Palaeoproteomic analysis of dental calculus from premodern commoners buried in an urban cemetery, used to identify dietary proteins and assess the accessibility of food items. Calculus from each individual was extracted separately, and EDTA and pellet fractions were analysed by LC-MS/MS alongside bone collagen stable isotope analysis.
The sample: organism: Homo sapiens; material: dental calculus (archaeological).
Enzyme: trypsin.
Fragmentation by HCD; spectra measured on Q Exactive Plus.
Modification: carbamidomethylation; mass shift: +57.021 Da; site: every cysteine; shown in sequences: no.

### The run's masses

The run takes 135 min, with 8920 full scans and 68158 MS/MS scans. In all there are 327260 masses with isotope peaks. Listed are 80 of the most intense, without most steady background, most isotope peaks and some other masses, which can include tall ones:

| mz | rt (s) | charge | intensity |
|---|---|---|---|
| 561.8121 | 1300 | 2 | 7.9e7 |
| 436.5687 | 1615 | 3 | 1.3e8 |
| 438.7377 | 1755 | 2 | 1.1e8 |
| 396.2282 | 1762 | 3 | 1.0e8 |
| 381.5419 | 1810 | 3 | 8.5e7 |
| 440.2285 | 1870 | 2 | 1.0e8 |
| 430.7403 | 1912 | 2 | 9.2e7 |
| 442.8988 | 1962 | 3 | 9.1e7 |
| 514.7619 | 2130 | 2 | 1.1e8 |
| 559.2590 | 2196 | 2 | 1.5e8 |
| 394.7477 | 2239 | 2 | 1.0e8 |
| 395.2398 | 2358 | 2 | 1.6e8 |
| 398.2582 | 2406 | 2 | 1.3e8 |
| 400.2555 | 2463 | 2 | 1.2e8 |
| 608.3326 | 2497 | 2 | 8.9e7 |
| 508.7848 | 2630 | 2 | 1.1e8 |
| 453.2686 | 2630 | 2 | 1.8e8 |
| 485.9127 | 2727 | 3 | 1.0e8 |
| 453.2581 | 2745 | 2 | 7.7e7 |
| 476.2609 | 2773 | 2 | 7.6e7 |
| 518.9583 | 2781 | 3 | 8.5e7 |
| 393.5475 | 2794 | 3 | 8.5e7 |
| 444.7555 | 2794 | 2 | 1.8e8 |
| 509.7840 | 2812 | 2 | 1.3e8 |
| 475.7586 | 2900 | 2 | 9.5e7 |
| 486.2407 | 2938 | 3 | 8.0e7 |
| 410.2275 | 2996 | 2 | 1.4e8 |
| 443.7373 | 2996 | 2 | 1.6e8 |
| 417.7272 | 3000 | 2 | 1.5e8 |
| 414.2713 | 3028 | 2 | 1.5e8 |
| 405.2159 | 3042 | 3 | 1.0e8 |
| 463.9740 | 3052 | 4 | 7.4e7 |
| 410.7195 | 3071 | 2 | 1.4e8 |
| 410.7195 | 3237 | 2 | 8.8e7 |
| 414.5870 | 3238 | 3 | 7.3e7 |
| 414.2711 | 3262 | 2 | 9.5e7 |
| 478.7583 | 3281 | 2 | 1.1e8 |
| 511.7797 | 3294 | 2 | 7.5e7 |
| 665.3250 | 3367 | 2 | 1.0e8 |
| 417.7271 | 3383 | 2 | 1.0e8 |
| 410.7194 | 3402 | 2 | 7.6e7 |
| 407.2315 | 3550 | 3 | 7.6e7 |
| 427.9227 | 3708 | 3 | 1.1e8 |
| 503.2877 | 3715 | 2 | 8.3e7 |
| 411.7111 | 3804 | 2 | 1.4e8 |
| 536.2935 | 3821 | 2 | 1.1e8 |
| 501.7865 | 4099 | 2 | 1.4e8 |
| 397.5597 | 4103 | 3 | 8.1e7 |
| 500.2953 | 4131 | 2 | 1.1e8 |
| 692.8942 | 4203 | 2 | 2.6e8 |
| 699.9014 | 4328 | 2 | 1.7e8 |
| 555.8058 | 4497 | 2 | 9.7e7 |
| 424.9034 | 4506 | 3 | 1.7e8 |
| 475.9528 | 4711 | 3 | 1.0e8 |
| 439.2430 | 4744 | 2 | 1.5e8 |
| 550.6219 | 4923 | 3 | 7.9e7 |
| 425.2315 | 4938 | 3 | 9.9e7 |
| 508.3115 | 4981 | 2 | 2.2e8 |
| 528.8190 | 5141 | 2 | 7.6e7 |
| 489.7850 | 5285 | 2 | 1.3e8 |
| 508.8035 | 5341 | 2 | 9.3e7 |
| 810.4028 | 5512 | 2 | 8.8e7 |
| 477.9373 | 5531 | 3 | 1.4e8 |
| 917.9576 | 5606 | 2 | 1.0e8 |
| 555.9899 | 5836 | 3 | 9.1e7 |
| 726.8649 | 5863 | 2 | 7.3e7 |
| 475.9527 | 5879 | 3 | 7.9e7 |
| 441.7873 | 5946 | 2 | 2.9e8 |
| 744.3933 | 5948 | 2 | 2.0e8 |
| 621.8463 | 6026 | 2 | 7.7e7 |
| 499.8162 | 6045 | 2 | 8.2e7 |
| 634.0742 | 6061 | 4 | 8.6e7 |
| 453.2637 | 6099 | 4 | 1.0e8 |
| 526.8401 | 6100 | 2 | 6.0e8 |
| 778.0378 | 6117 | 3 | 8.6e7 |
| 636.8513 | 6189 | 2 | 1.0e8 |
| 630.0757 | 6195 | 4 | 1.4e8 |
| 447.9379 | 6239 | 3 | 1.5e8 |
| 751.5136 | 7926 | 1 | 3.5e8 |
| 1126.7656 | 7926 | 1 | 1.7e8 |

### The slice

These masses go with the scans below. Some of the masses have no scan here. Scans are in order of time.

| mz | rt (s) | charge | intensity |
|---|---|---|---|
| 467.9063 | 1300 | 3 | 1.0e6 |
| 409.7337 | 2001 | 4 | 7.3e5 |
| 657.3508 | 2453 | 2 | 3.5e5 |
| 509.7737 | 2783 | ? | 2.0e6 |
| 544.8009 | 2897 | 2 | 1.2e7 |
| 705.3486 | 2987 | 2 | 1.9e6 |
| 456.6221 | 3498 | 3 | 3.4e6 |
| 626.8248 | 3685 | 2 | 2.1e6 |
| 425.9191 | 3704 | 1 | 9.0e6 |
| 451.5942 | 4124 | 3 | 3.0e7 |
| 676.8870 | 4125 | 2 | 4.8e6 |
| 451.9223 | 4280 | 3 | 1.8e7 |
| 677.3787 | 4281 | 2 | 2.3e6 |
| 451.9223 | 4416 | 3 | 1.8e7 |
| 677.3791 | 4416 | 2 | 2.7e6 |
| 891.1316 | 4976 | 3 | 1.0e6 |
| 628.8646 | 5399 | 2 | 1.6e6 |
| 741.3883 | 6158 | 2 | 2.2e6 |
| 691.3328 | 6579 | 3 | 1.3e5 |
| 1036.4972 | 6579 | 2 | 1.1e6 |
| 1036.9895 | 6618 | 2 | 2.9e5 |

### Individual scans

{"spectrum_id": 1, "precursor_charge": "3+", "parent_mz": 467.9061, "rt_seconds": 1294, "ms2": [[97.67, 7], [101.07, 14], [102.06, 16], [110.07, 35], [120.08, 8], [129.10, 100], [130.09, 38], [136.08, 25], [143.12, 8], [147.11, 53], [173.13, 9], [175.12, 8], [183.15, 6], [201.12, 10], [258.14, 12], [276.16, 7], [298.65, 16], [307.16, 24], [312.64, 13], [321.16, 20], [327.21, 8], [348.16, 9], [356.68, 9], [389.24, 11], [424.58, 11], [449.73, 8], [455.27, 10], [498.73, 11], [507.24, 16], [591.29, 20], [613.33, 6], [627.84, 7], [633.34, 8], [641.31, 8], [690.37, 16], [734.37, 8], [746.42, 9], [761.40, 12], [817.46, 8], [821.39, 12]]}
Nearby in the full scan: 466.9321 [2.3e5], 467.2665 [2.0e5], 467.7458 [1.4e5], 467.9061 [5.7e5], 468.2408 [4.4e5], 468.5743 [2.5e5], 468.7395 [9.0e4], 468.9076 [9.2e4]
Interpreted peaks: {"y1 +K": 147.11, "y2 +E": 276.16, "y3 +L": 389.24, "y5 +SD": 591.29, "y6 +V": 690.37, "y7 +A": 761.40, "b5": 641.31, "b5^2+": 321.16, "b6^2+ +A": 356.68, "b9^2+ +VSD": 507.24, "y1-H2O": 129.10, "y1-NH3": 130.09, "y2-H2O": 258.14, "b5-NH3^2+": 312.64, "b6-NH3^2+": 348.16, "b9-NH3^2+": 498.73, "E immonium": 102.06, "H immonium": 110.07}
ID: KVM[Oxidation]EHAVSDLEK
P(correct): 0.99
Not ruled out: none

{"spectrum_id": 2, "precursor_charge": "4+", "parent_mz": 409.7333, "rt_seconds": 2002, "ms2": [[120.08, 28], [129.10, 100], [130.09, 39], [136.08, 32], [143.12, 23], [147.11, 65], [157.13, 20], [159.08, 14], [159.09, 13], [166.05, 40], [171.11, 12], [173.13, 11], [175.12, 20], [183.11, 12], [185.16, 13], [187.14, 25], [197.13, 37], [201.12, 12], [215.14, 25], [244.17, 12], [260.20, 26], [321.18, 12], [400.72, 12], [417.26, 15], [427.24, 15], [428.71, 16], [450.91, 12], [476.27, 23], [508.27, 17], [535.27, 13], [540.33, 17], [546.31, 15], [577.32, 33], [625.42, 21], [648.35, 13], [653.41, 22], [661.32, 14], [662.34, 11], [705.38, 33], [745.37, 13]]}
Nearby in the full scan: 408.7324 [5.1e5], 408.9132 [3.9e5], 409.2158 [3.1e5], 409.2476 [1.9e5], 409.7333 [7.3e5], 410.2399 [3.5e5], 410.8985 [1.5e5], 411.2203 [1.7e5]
Interpreted peaks: no assignments
ID: no reliable match

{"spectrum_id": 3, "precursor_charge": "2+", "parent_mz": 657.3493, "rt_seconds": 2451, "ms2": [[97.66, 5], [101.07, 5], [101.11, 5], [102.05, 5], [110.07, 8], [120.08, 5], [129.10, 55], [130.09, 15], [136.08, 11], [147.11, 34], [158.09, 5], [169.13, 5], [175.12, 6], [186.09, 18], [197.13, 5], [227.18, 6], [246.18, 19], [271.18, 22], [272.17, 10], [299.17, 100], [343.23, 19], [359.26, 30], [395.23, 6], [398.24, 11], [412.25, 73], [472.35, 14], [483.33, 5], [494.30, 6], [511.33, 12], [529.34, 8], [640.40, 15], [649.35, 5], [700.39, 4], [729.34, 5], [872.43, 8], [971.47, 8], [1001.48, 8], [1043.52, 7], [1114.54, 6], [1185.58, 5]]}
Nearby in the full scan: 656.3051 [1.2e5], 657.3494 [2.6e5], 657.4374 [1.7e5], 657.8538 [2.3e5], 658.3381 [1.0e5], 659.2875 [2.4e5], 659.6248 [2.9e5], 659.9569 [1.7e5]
Interpreted peaks: {"y1 +K": 147.11, "y2 +V": 246.18, "y3 +P": 343.23, "y6 +DIE": 700.39, "y8 +GD": 872.43, "y9 +E": 1001.48, "b7": 729.34, "b9 +IE": 971.47, "y1-H2O": 129.10, "y1-NH3": 130.09, "a1": 101.11, "E immonium": 102.05}
ID: KALEGDDIEPVK
P(correct): 0.99
Not ruled out: none

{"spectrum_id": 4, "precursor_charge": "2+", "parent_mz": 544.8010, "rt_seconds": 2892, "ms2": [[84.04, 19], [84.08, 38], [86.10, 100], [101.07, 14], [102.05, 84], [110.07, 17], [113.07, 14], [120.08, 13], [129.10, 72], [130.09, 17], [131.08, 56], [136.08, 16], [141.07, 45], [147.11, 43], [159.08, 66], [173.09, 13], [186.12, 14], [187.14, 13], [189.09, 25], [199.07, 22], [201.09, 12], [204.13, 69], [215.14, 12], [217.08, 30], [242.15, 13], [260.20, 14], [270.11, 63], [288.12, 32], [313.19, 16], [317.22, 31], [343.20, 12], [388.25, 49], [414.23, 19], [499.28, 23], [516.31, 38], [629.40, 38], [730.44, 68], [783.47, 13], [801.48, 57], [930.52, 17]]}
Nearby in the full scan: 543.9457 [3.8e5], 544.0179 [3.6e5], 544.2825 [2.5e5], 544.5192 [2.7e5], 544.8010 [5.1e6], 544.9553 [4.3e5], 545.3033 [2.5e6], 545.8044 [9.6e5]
Interpreted peaks: {"y1 +K": 147.11, "y2 +G": 204.13, "y3 +L": 317.22, "y4 +A": 388.25, "y5 +Q": 516.31, "y6 +L": 629.40, "y7 +T": 730.44, "y8 +A": 801.48, "y9 +E": 930.52, "b2 +AS": 159.08, "b3 +E": 288.12, "y1-H2O": 129.10, "y1-NH3": 130.09, "y2-H2O": 186.12, "y5-NH3": 499.28, "y8-H2O": 783.47, "b2-H2O": 141.07, "b3-H2O": 270.11, "a2": 131.08, "AT internal": 173.09, "TL-CO internal": 187.14, "SE-CO internal": 189.09, "SE-H2O internal": 199.07, "EA internal": 201.09, "TL internal": 215.14, "SE internal": 217.08, "LQ internal": 242.15, "LQA internal": 313.19, "TLQ internal": 343.20, "ATLQ internal": 414.23, "E-H2O immonium": 84.04, "K-NH3 immonium": 84.08, "L/I immonium": 86.10, "Q immonium": 101.07, "E immonium": 102.05}
ID: ASEATLQALGK
P(correct): 0.99
Not ruled out: none

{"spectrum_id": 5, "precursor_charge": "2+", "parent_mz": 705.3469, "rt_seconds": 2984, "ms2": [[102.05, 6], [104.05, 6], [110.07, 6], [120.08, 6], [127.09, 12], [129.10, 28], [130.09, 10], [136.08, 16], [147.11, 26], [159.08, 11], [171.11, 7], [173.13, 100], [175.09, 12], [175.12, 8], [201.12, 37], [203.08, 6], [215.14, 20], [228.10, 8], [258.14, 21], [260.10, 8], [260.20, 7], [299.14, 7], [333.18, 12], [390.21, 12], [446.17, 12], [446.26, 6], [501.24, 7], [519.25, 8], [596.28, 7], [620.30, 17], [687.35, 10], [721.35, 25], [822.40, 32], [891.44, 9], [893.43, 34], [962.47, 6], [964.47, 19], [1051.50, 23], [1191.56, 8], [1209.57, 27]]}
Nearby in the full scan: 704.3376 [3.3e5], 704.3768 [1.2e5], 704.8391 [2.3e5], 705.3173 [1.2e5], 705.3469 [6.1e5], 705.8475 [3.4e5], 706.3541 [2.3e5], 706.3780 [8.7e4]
Interpreted peaks: {"y1 +K": 147.11, "y3 +GW": 390.21, "y4 +E": 519.25, "y5 +T": 620.30, "y6 +T": 721.35, "y7 +T": 822.40, "y8 +A": 893.43, "y9 +A": 964.47, "y10 +S": 1051.50, "y12 +GT": 1209.57, "b2 +SI": 201.12, "b3 +G": 258.14, "b10": 891.44, "y1-H2O": 129.10, "y1-NH3": 130.09, "y4-H2O": 501.24, "y12-H2O": 1191.56, "y12-H2O^2+": 596.28, "a2": 173.13, "GT internal": 159.08, "IG internal": 171.11, "E immonium": 102.05}
ID: SIGTSAATTTEGWK
P(correct): 0.99
Not ruled out: none

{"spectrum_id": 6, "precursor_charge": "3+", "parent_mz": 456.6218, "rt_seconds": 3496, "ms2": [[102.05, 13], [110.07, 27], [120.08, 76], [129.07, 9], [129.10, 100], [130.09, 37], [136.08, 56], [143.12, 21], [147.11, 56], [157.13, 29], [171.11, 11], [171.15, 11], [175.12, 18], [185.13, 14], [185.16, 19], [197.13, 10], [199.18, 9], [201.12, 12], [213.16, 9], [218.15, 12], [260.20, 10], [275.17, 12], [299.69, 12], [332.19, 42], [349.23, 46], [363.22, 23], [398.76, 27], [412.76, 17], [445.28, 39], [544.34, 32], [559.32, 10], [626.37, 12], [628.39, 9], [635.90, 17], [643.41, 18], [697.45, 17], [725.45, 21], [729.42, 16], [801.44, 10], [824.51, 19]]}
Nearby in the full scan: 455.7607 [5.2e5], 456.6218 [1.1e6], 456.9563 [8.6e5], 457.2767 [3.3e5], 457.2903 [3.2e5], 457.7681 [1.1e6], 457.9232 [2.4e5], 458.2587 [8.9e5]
Interpreted peaks: {"y1 +K": 147.11, "y2 +A": 218.15, "y3 +G": 275.17, "y4 +G": 332.19, "y5 +L": 445.28, "y6 +V": 544.34, "y7 +V": 643.41, "y12^2+": 635.90, "b5": 626.37, "b6 +V": 725.45, "b6^2+": 363.22, "b7 +V": 824.51, "b7^2+": 412.76, "y1-H2O": 129.10, "y1-NH3": 130.09, "y2-NH3": 201.12, "a6": 697.45, "GA internal": 129.07, "LG-CO internal": 143.12, "LG internal": 171.11, "VL-CO internal": 185.16, "VL internal": 213.16, "F immonium": 120.08}
ID: PKRPFVVVLGGAK
P(correct): 0.99
Not ruled out: none

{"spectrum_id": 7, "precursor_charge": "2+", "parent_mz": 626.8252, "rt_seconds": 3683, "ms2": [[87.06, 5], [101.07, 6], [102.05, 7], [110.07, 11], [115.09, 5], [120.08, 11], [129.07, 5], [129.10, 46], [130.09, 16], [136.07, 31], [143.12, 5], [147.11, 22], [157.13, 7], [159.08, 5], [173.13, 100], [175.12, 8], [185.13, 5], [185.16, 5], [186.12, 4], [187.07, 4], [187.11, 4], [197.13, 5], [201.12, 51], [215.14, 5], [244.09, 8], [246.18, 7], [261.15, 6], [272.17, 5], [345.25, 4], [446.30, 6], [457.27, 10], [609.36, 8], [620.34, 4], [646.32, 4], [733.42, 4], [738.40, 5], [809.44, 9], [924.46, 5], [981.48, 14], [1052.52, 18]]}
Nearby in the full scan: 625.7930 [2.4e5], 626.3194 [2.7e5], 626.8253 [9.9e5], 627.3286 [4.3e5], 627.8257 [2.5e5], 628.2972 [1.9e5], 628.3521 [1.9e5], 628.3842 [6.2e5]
Interpreted peaks: {"y1 +K": 147.11, "y2 +V": 246.18, "y3 +V": 345.25, "y4 +T": 446.30, "y5 +Y": 609.36, "y6 +E": 738.40, "y7 +A": 809.44, "y8 +N[Deamidated]": 924.46, "y9 +G": 981.48, "y10 +A": 1052.52, "b2 +SL": 201.12, "y1-H2O": 129.10, "y1-NH3": 130.09, "a2": 173.13, "AG-CO internal": 101.07, "AG internal": 129.07, "LA-CO internal": 157.13, "N[Deamidated]A-CO internal": 159.08, "LA internal": 185.13, "N[Deamidated]A internal": 187.07, "AGN[Deamidated] internal": 244.09, "E immonium": 102.05, "Y immonium": 136.07}
ID: SLAGN[Deamidated]AEYTVVK
P(correct): 0.99
Not ruled out: none

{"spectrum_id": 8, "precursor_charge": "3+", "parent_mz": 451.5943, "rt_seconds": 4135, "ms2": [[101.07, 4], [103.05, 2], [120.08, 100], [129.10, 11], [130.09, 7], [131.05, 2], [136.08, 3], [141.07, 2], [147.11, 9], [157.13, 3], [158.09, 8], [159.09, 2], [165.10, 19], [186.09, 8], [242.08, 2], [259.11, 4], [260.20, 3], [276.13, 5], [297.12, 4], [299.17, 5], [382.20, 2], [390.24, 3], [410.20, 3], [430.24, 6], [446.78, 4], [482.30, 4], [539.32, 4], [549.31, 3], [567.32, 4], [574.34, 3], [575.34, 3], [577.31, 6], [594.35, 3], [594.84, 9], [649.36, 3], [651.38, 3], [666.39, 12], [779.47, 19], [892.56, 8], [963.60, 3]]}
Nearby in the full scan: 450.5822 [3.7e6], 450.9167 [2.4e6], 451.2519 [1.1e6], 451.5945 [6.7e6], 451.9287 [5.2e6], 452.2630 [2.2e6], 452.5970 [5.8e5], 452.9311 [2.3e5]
Interpreted peaks: {"y1 +K": 147.11, "y4 +RYT": 567.32, "y5 +V": 666.39, "y6 +L": 779.47, "y6^2+": 390.24, "y7 +L": 892.56, "y7^2+": 446.78, "y8 +A": 963.60, "y8^2+": 482.30, "y9^2+ +N": 539.32, "b2 +FQ": 276.13, "y1-H2O": 129.10, "y1-NH3": 130.09, "y4-H2O": 549.31, "y10-H2O^2+": 594.35, "b2-NH3": 259.11, "NA-CO internal": 158.09, "NA internal": 186.09, "NAL internal": 299.17, "Q immonium": 101.07, "F immonium": 120.08, "Y immonium": 136.08}
ID: FQNALLVRYTK
P(correct): 0.99
Not ruled out: none

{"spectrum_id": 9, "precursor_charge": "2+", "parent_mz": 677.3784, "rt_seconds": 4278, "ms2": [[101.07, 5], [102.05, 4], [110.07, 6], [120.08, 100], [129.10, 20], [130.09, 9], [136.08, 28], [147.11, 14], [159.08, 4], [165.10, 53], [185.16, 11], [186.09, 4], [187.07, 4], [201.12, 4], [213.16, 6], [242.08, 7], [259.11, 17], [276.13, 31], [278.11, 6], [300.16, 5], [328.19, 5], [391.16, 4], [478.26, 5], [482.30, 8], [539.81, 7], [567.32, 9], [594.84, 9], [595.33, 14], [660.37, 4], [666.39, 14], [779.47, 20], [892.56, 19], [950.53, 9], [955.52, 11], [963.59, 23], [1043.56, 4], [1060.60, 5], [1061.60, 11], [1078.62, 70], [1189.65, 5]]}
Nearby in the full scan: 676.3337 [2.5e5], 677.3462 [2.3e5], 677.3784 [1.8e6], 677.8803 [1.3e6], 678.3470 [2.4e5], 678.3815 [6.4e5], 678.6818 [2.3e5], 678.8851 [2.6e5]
Compared with scan 8, this peptide measures about 0.98 Da heavier. The peaks in common include that scan's b2, y1, y4, y5, y6, y7, y8 and y8^2+. Shifted by that mass, divided by the ion's charge: scan 8's y9^2+ to 539.81.
Interpreted peaks: {"y1 +K": 147.11, "y4 +RYT": 567.32, "y5 +V": 666.39, "y6 +L": 779.47, "y7 +L": 892.56, "y8 +A": 963.59, "y8^2+": 482.30, "y9 +N[Deamidated]": 1078.62, "y9^2+": 539.81, "b2 +FQ": 276.13, "b3 +N[Deamidated]": 391.16, "y1-H2O": 129.10, "y1-NH3": 130.09, "y9-H2O": 1060.60, "y9-NH3": 1061.60, "y10-H2O^2+": 594.84, "y10-NH3^2+": 595.33, "b2-NH3": 259.11, "N[Deamidated]A-CO internal": 159.08, "LV-CO internal": 185.16, "N[Deamidated]A internal": 187.07, "LV internal": 213.16, "N[Deamidated]AL internal": 300.16, "Q immonium": 101.07, "F immonium": 120.08, "Y immonium": 136.08}
ID: FQN[Deamidated]ALLVRYTK
P(correct): 0.99
Not ruled out: none

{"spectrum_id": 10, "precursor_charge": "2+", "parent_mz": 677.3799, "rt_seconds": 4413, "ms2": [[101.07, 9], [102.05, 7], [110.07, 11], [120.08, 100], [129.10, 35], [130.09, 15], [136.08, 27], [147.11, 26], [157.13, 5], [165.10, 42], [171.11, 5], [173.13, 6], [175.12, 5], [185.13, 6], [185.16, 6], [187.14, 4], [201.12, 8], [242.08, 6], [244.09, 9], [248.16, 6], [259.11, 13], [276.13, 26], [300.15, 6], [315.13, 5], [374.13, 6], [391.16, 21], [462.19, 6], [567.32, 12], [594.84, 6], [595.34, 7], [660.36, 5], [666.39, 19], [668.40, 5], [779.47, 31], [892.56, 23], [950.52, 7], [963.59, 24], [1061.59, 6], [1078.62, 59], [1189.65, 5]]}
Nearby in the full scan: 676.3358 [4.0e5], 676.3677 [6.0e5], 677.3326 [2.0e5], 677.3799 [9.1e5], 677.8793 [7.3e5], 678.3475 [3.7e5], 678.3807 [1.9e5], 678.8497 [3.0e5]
The same precursor as scan 9, but 2 min later. The peaks in common include that scan's b3, y1, y4, y5, y6, y7, y8 and y9.
Interpreted peaks: {"y1 +K": 147.11, "y2 +T": 248.16, "y4 +RY": 567.32, "y5 +V": 666.39, "y6 +L": 779.47, "y7 +L": 892.56, "y8 +A": 963.59, "y9 +N[Deamidated]": 1078.62, "b2 +FQ": 276.13, "b3 +N[Deamidated]": 391.16, "b4 +A": 462.19, "y1-H2O": 129.10, "y1-NH3": 130.09, "y9-NH3": 1061.59, "y10-H2O^2+": 594.84, "b2-NH3": 259.11, "b3-NH3": 374.13, "AL-CO internal": 157.13, "AL internal": 185.13, "QN[Deamidated] internal": 244.09, "N[Deamidated]AL internal": 300.15, "QN[Deamidated]A internal": 315.13, "Q immonium": 101.07, "F immonium": 120.08, "Y immonium": 136.08, "y10-H2O^2+ isotope": 595.34}
ID: FQN[Deamidated]ALLVRYTK
P(correct): 0.99
Not ruled out: none

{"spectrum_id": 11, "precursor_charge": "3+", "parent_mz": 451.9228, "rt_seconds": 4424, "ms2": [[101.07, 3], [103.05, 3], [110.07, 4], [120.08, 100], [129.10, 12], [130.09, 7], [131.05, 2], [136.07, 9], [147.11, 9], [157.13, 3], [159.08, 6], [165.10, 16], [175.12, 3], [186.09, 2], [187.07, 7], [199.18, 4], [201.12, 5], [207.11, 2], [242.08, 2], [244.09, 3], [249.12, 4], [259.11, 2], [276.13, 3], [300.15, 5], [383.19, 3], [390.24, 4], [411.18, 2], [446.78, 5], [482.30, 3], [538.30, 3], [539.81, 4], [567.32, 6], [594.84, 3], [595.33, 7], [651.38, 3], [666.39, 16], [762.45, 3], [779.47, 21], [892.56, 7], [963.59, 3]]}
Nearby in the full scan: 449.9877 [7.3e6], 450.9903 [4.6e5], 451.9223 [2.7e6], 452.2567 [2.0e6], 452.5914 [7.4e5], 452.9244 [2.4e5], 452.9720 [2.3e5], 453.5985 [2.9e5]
The same neutral mass as scan 10, at another charge and at about the same time. Shared peaks include scan 10's b2, y1, y4, y5, y6, y7 and y8.
Interpreted peaks: {"y1 +K": 147.11, "y4 +RYT": 567.32, "y5 +V": 666.39, "y6 +L": 779.47, "y6^2+": 390.24, "y7 +L": 892.56, "y7^2+": 446.78, "y8 +A": 963.59, "y8^2+": 482.30, "y9^2+ +N[Deamidated]": 539.81, "b2 +FQ": 276.13, "y1-H2O": 129.10, "y1-NH3": 130.09, "y10-H2O^2+": 594.84, "y10-NH3^2+": 595.33, "b2-NH3": 259.11, "N[Deamidated]A-CO internal": 159.08, "N[Deamidated]A internal": 187.07, "QN[Deamidated] internal": 244.09, "N[Deamidated]AL internal": 300.15, "Q immonium": 101.07, "F immonium": 120.08, "Y immonium": 136.07}
ID: FQN[Deamidated]ALLVRYTK
P(correct): 0.99
Not ruled out: none

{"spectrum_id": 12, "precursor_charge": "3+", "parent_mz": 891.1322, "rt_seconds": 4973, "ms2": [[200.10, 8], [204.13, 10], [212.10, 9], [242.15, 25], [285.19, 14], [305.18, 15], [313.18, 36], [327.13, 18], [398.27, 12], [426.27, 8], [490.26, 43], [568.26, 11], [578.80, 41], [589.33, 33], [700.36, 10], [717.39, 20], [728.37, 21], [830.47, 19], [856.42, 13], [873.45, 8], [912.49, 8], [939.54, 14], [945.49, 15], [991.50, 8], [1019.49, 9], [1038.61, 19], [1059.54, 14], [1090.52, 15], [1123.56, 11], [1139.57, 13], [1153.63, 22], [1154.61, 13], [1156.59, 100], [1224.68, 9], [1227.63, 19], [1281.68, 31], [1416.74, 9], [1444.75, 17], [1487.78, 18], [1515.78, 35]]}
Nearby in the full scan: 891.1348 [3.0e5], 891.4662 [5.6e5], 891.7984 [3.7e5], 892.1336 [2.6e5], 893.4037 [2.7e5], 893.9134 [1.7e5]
Interpreted peaks: no assignments
ID: no reliable match

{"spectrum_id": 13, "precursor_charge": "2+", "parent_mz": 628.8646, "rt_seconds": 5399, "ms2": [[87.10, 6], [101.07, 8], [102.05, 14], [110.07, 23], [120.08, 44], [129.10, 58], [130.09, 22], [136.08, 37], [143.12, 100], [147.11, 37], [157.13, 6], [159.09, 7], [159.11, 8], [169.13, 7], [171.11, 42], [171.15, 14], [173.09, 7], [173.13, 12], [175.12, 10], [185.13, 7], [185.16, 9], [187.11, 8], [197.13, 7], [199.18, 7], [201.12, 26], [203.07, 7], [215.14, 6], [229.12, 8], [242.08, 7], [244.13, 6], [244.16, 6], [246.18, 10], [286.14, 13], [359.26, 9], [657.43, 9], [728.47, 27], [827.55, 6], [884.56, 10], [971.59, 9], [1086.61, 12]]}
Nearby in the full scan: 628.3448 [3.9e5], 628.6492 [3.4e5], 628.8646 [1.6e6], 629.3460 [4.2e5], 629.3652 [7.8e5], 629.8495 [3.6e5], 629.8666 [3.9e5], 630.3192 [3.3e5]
Interpreted peaks: {"y1 +K": 147.11, "y2 +V": 246.18, "y3 +L": 359.26, "y6 +NAL": 657.43, "y7 +A": 728.47, "y8 +V": 827.55, "y9 +G": 884.56, "y10 +S": 971.59, "y11 +D": 1086.61, "b2 +GI": 171.11, "b3 +D": 286.14, "y1-H2O": 129.10, "y1-NH3": 130.09, "a2": 143.12, "AL-CO internal": 157.13, "AL internal": 185.13, "ID-CO internal": 201.12, "DS internal": 203.07, "ID internal": 229.12, "SGV internal": 244.13}
ID: GIDSGVANALLVK
P(correct): 0.99
Not ruled out: none

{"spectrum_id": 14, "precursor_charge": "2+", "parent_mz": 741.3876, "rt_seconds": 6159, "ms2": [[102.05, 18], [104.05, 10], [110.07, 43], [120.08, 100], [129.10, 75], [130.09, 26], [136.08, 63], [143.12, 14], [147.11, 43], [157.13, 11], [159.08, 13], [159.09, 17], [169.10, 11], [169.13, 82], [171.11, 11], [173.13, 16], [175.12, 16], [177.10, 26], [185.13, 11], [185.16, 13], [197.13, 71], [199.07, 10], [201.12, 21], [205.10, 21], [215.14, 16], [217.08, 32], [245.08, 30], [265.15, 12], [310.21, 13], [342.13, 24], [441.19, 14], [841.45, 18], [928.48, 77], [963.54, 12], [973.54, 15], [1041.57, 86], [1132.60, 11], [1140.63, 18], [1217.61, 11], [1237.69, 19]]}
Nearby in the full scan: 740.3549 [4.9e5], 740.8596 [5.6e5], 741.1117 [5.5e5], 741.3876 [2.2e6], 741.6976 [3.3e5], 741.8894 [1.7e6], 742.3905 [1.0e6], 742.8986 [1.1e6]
Interpreted peaks: {"y2 +FV": 265.15, "y7": 841.45, "y8 +S": 928.48, "y9 +I": 1041.57, "y10 +V": 1140.63, "y11 +P": 1237.69, "b2 +DE": 245.08, "b3 +P": 342.13, "b4 +V": 441.19, "b11": 1217.61, "a2": 217.08, "PV-CO internal": 169.13, "IS-CO internal": 173.13, "GF-CO internal": 177.10, "PV internal": 197.13, "IS internal": 201.12, "GF internal": 205.10, "PVI internal": 310.21, "E immonium": 102.05, "F immonium": 120.08, "Y immonium": 136.08}
ID: DEPVISTRYVGFV
P(correct): 0.99
Not ruled out: none

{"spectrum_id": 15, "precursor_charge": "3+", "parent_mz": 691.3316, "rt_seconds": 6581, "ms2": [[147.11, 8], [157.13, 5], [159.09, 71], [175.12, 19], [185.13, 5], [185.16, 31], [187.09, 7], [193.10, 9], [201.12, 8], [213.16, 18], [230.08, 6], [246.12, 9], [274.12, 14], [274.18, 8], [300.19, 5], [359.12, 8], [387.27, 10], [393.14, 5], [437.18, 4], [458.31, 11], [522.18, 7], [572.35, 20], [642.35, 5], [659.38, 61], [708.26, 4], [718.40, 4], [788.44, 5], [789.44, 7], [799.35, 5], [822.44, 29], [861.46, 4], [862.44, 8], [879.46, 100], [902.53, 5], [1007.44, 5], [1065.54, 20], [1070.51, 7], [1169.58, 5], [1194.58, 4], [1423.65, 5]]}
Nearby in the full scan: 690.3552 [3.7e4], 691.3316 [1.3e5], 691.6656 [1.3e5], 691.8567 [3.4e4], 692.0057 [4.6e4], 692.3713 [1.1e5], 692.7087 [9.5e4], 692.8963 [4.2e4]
Interpreted peaks: {"y1 +R": 175.12, "y2 +V": 274.18, "y3 +L": 387.27, "y4 +A": 458.31, "y5 +N": 572.35, "y6 +S": 659.38, "y7 +Y": 822.44, "y8 +G": 879.46, "y9 +W": 1065.54, "y10 +E": 1194.58, "y12 +DN": 1423.65, "b2 +VL": 213.16, "b3 +S": 300.19, "b8": 1007.44, "y6-NH3": 642.35, "y8-H2O": 861.46, "y8-NH3": 862.44, "a2": 185.16, "AL-CO internal": 157.13, "AL internal": 185.13, "LS internal": 201.12, "DN internal": 230.08, "SW-CO internal": 246.12, "SW internal": 274.12, "DNE internal": 359.12, "YDN internal": 393.14, "SWY internal": 437.18, "YDNE internal": 522.18, "W immonium": 159.09}
ID: VLSWYDNEWGYSNALVR
P(correct): 0.99
Not ruled out: none

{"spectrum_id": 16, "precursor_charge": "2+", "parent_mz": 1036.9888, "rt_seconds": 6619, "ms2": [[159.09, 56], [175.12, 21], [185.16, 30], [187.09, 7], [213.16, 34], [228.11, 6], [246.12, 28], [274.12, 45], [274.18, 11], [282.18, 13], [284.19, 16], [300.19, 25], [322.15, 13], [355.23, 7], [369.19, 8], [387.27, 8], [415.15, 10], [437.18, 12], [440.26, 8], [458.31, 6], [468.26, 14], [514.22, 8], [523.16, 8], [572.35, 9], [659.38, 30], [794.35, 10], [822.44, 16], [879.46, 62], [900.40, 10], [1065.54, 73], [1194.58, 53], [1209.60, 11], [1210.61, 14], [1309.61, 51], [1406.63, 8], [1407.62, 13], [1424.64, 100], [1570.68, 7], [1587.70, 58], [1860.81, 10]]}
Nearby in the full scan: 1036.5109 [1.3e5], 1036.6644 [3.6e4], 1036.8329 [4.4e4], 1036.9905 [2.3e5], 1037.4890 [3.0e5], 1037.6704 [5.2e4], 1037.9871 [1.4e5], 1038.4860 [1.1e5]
Against scan 15, the neutral mass is about 0.99 Da heavier. The peaks in common include scan 15's y3, y4, y5, y6, y7, y8, y9 and y10. Moved by the same mass: that scan's y12 to 1424.64.
Interpreted peaks: {"y1 +R": 175.12, "y2 +V": 274.18, "y3 +L": 387.27, "y4 +A": 458.31, "y5 +N": 572.35, "y6 +S": 659.38, "y7 +Y": 822.44, "y8 +G": 879.46, "y9 +W": 1065.54, "y10 +E": 1194.58, "y11 +N[Deamidated]": 1309.61, "y12 +D": 1424.64, "y13 +Y": 1587.70, "y13^2+": 794.35, "y15 +SW": 1860.81, "b2 +VL": 213.16, "b3 +S": 300.19, "y12-H2O": 1406.63, "y12-NH3": 1407.62, "b3-H2O": 282.18, "b4-H2O": 468.26, "a2": 185.16, "SW-CO internal": 246.12, "SW internal": 274.12, "ALV internal": 284.19, "SWY internal": 437.18, "YDN[Deamidated]E internal": 523.16, "W immonium": 159.09}
ID: VLSWYDN[Deamidated]EWGYSNALVR
P(correct): 0.99
Not ruled out: none

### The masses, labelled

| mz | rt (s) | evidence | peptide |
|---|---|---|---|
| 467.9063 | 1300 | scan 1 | KVM[Oxidation]EHAVSDLEK |
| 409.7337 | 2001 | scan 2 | unknown |
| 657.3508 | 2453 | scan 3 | KALEGDDIEPVK |
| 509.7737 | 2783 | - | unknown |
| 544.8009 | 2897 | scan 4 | ASEATLQALGK |
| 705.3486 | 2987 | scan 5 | SIGTSAATTTEGWK |
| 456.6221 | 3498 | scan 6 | PKRPFVVVLGGAK |
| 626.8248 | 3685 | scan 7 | SLAGN[Deamidated]AEYTVVK |
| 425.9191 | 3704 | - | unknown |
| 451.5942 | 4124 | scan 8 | FQNALLVRYTK |
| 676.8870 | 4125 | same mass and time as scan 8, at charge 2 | FQNALLVRYTK |
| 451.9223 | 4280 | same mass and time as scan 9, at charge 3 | FQN[Deamidated]ALLVRYTK |
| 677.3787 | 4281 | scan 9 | FQN[Deamidated]ALLVRYTK |
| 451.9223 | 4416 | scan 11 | FQN[Deamidated]ALLVRYTK |
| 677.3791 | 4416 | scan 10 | FQN[Deamidated]ALLVRYTK |
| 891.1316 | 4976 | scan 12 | unknown |
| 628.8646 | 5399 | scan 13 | GIDSGVANALLVK |
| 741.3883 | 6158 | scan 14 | DEPVISTRYVGFV |
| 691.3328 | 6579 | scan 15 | VLSWYDNEWGYSNALVR |
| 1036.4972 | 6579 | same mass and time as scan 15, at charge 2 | VLSWYDNEWGYSNALVR |
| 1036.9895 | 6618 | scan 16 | VLSWYDN[Deamidated]EWGYSNALVR |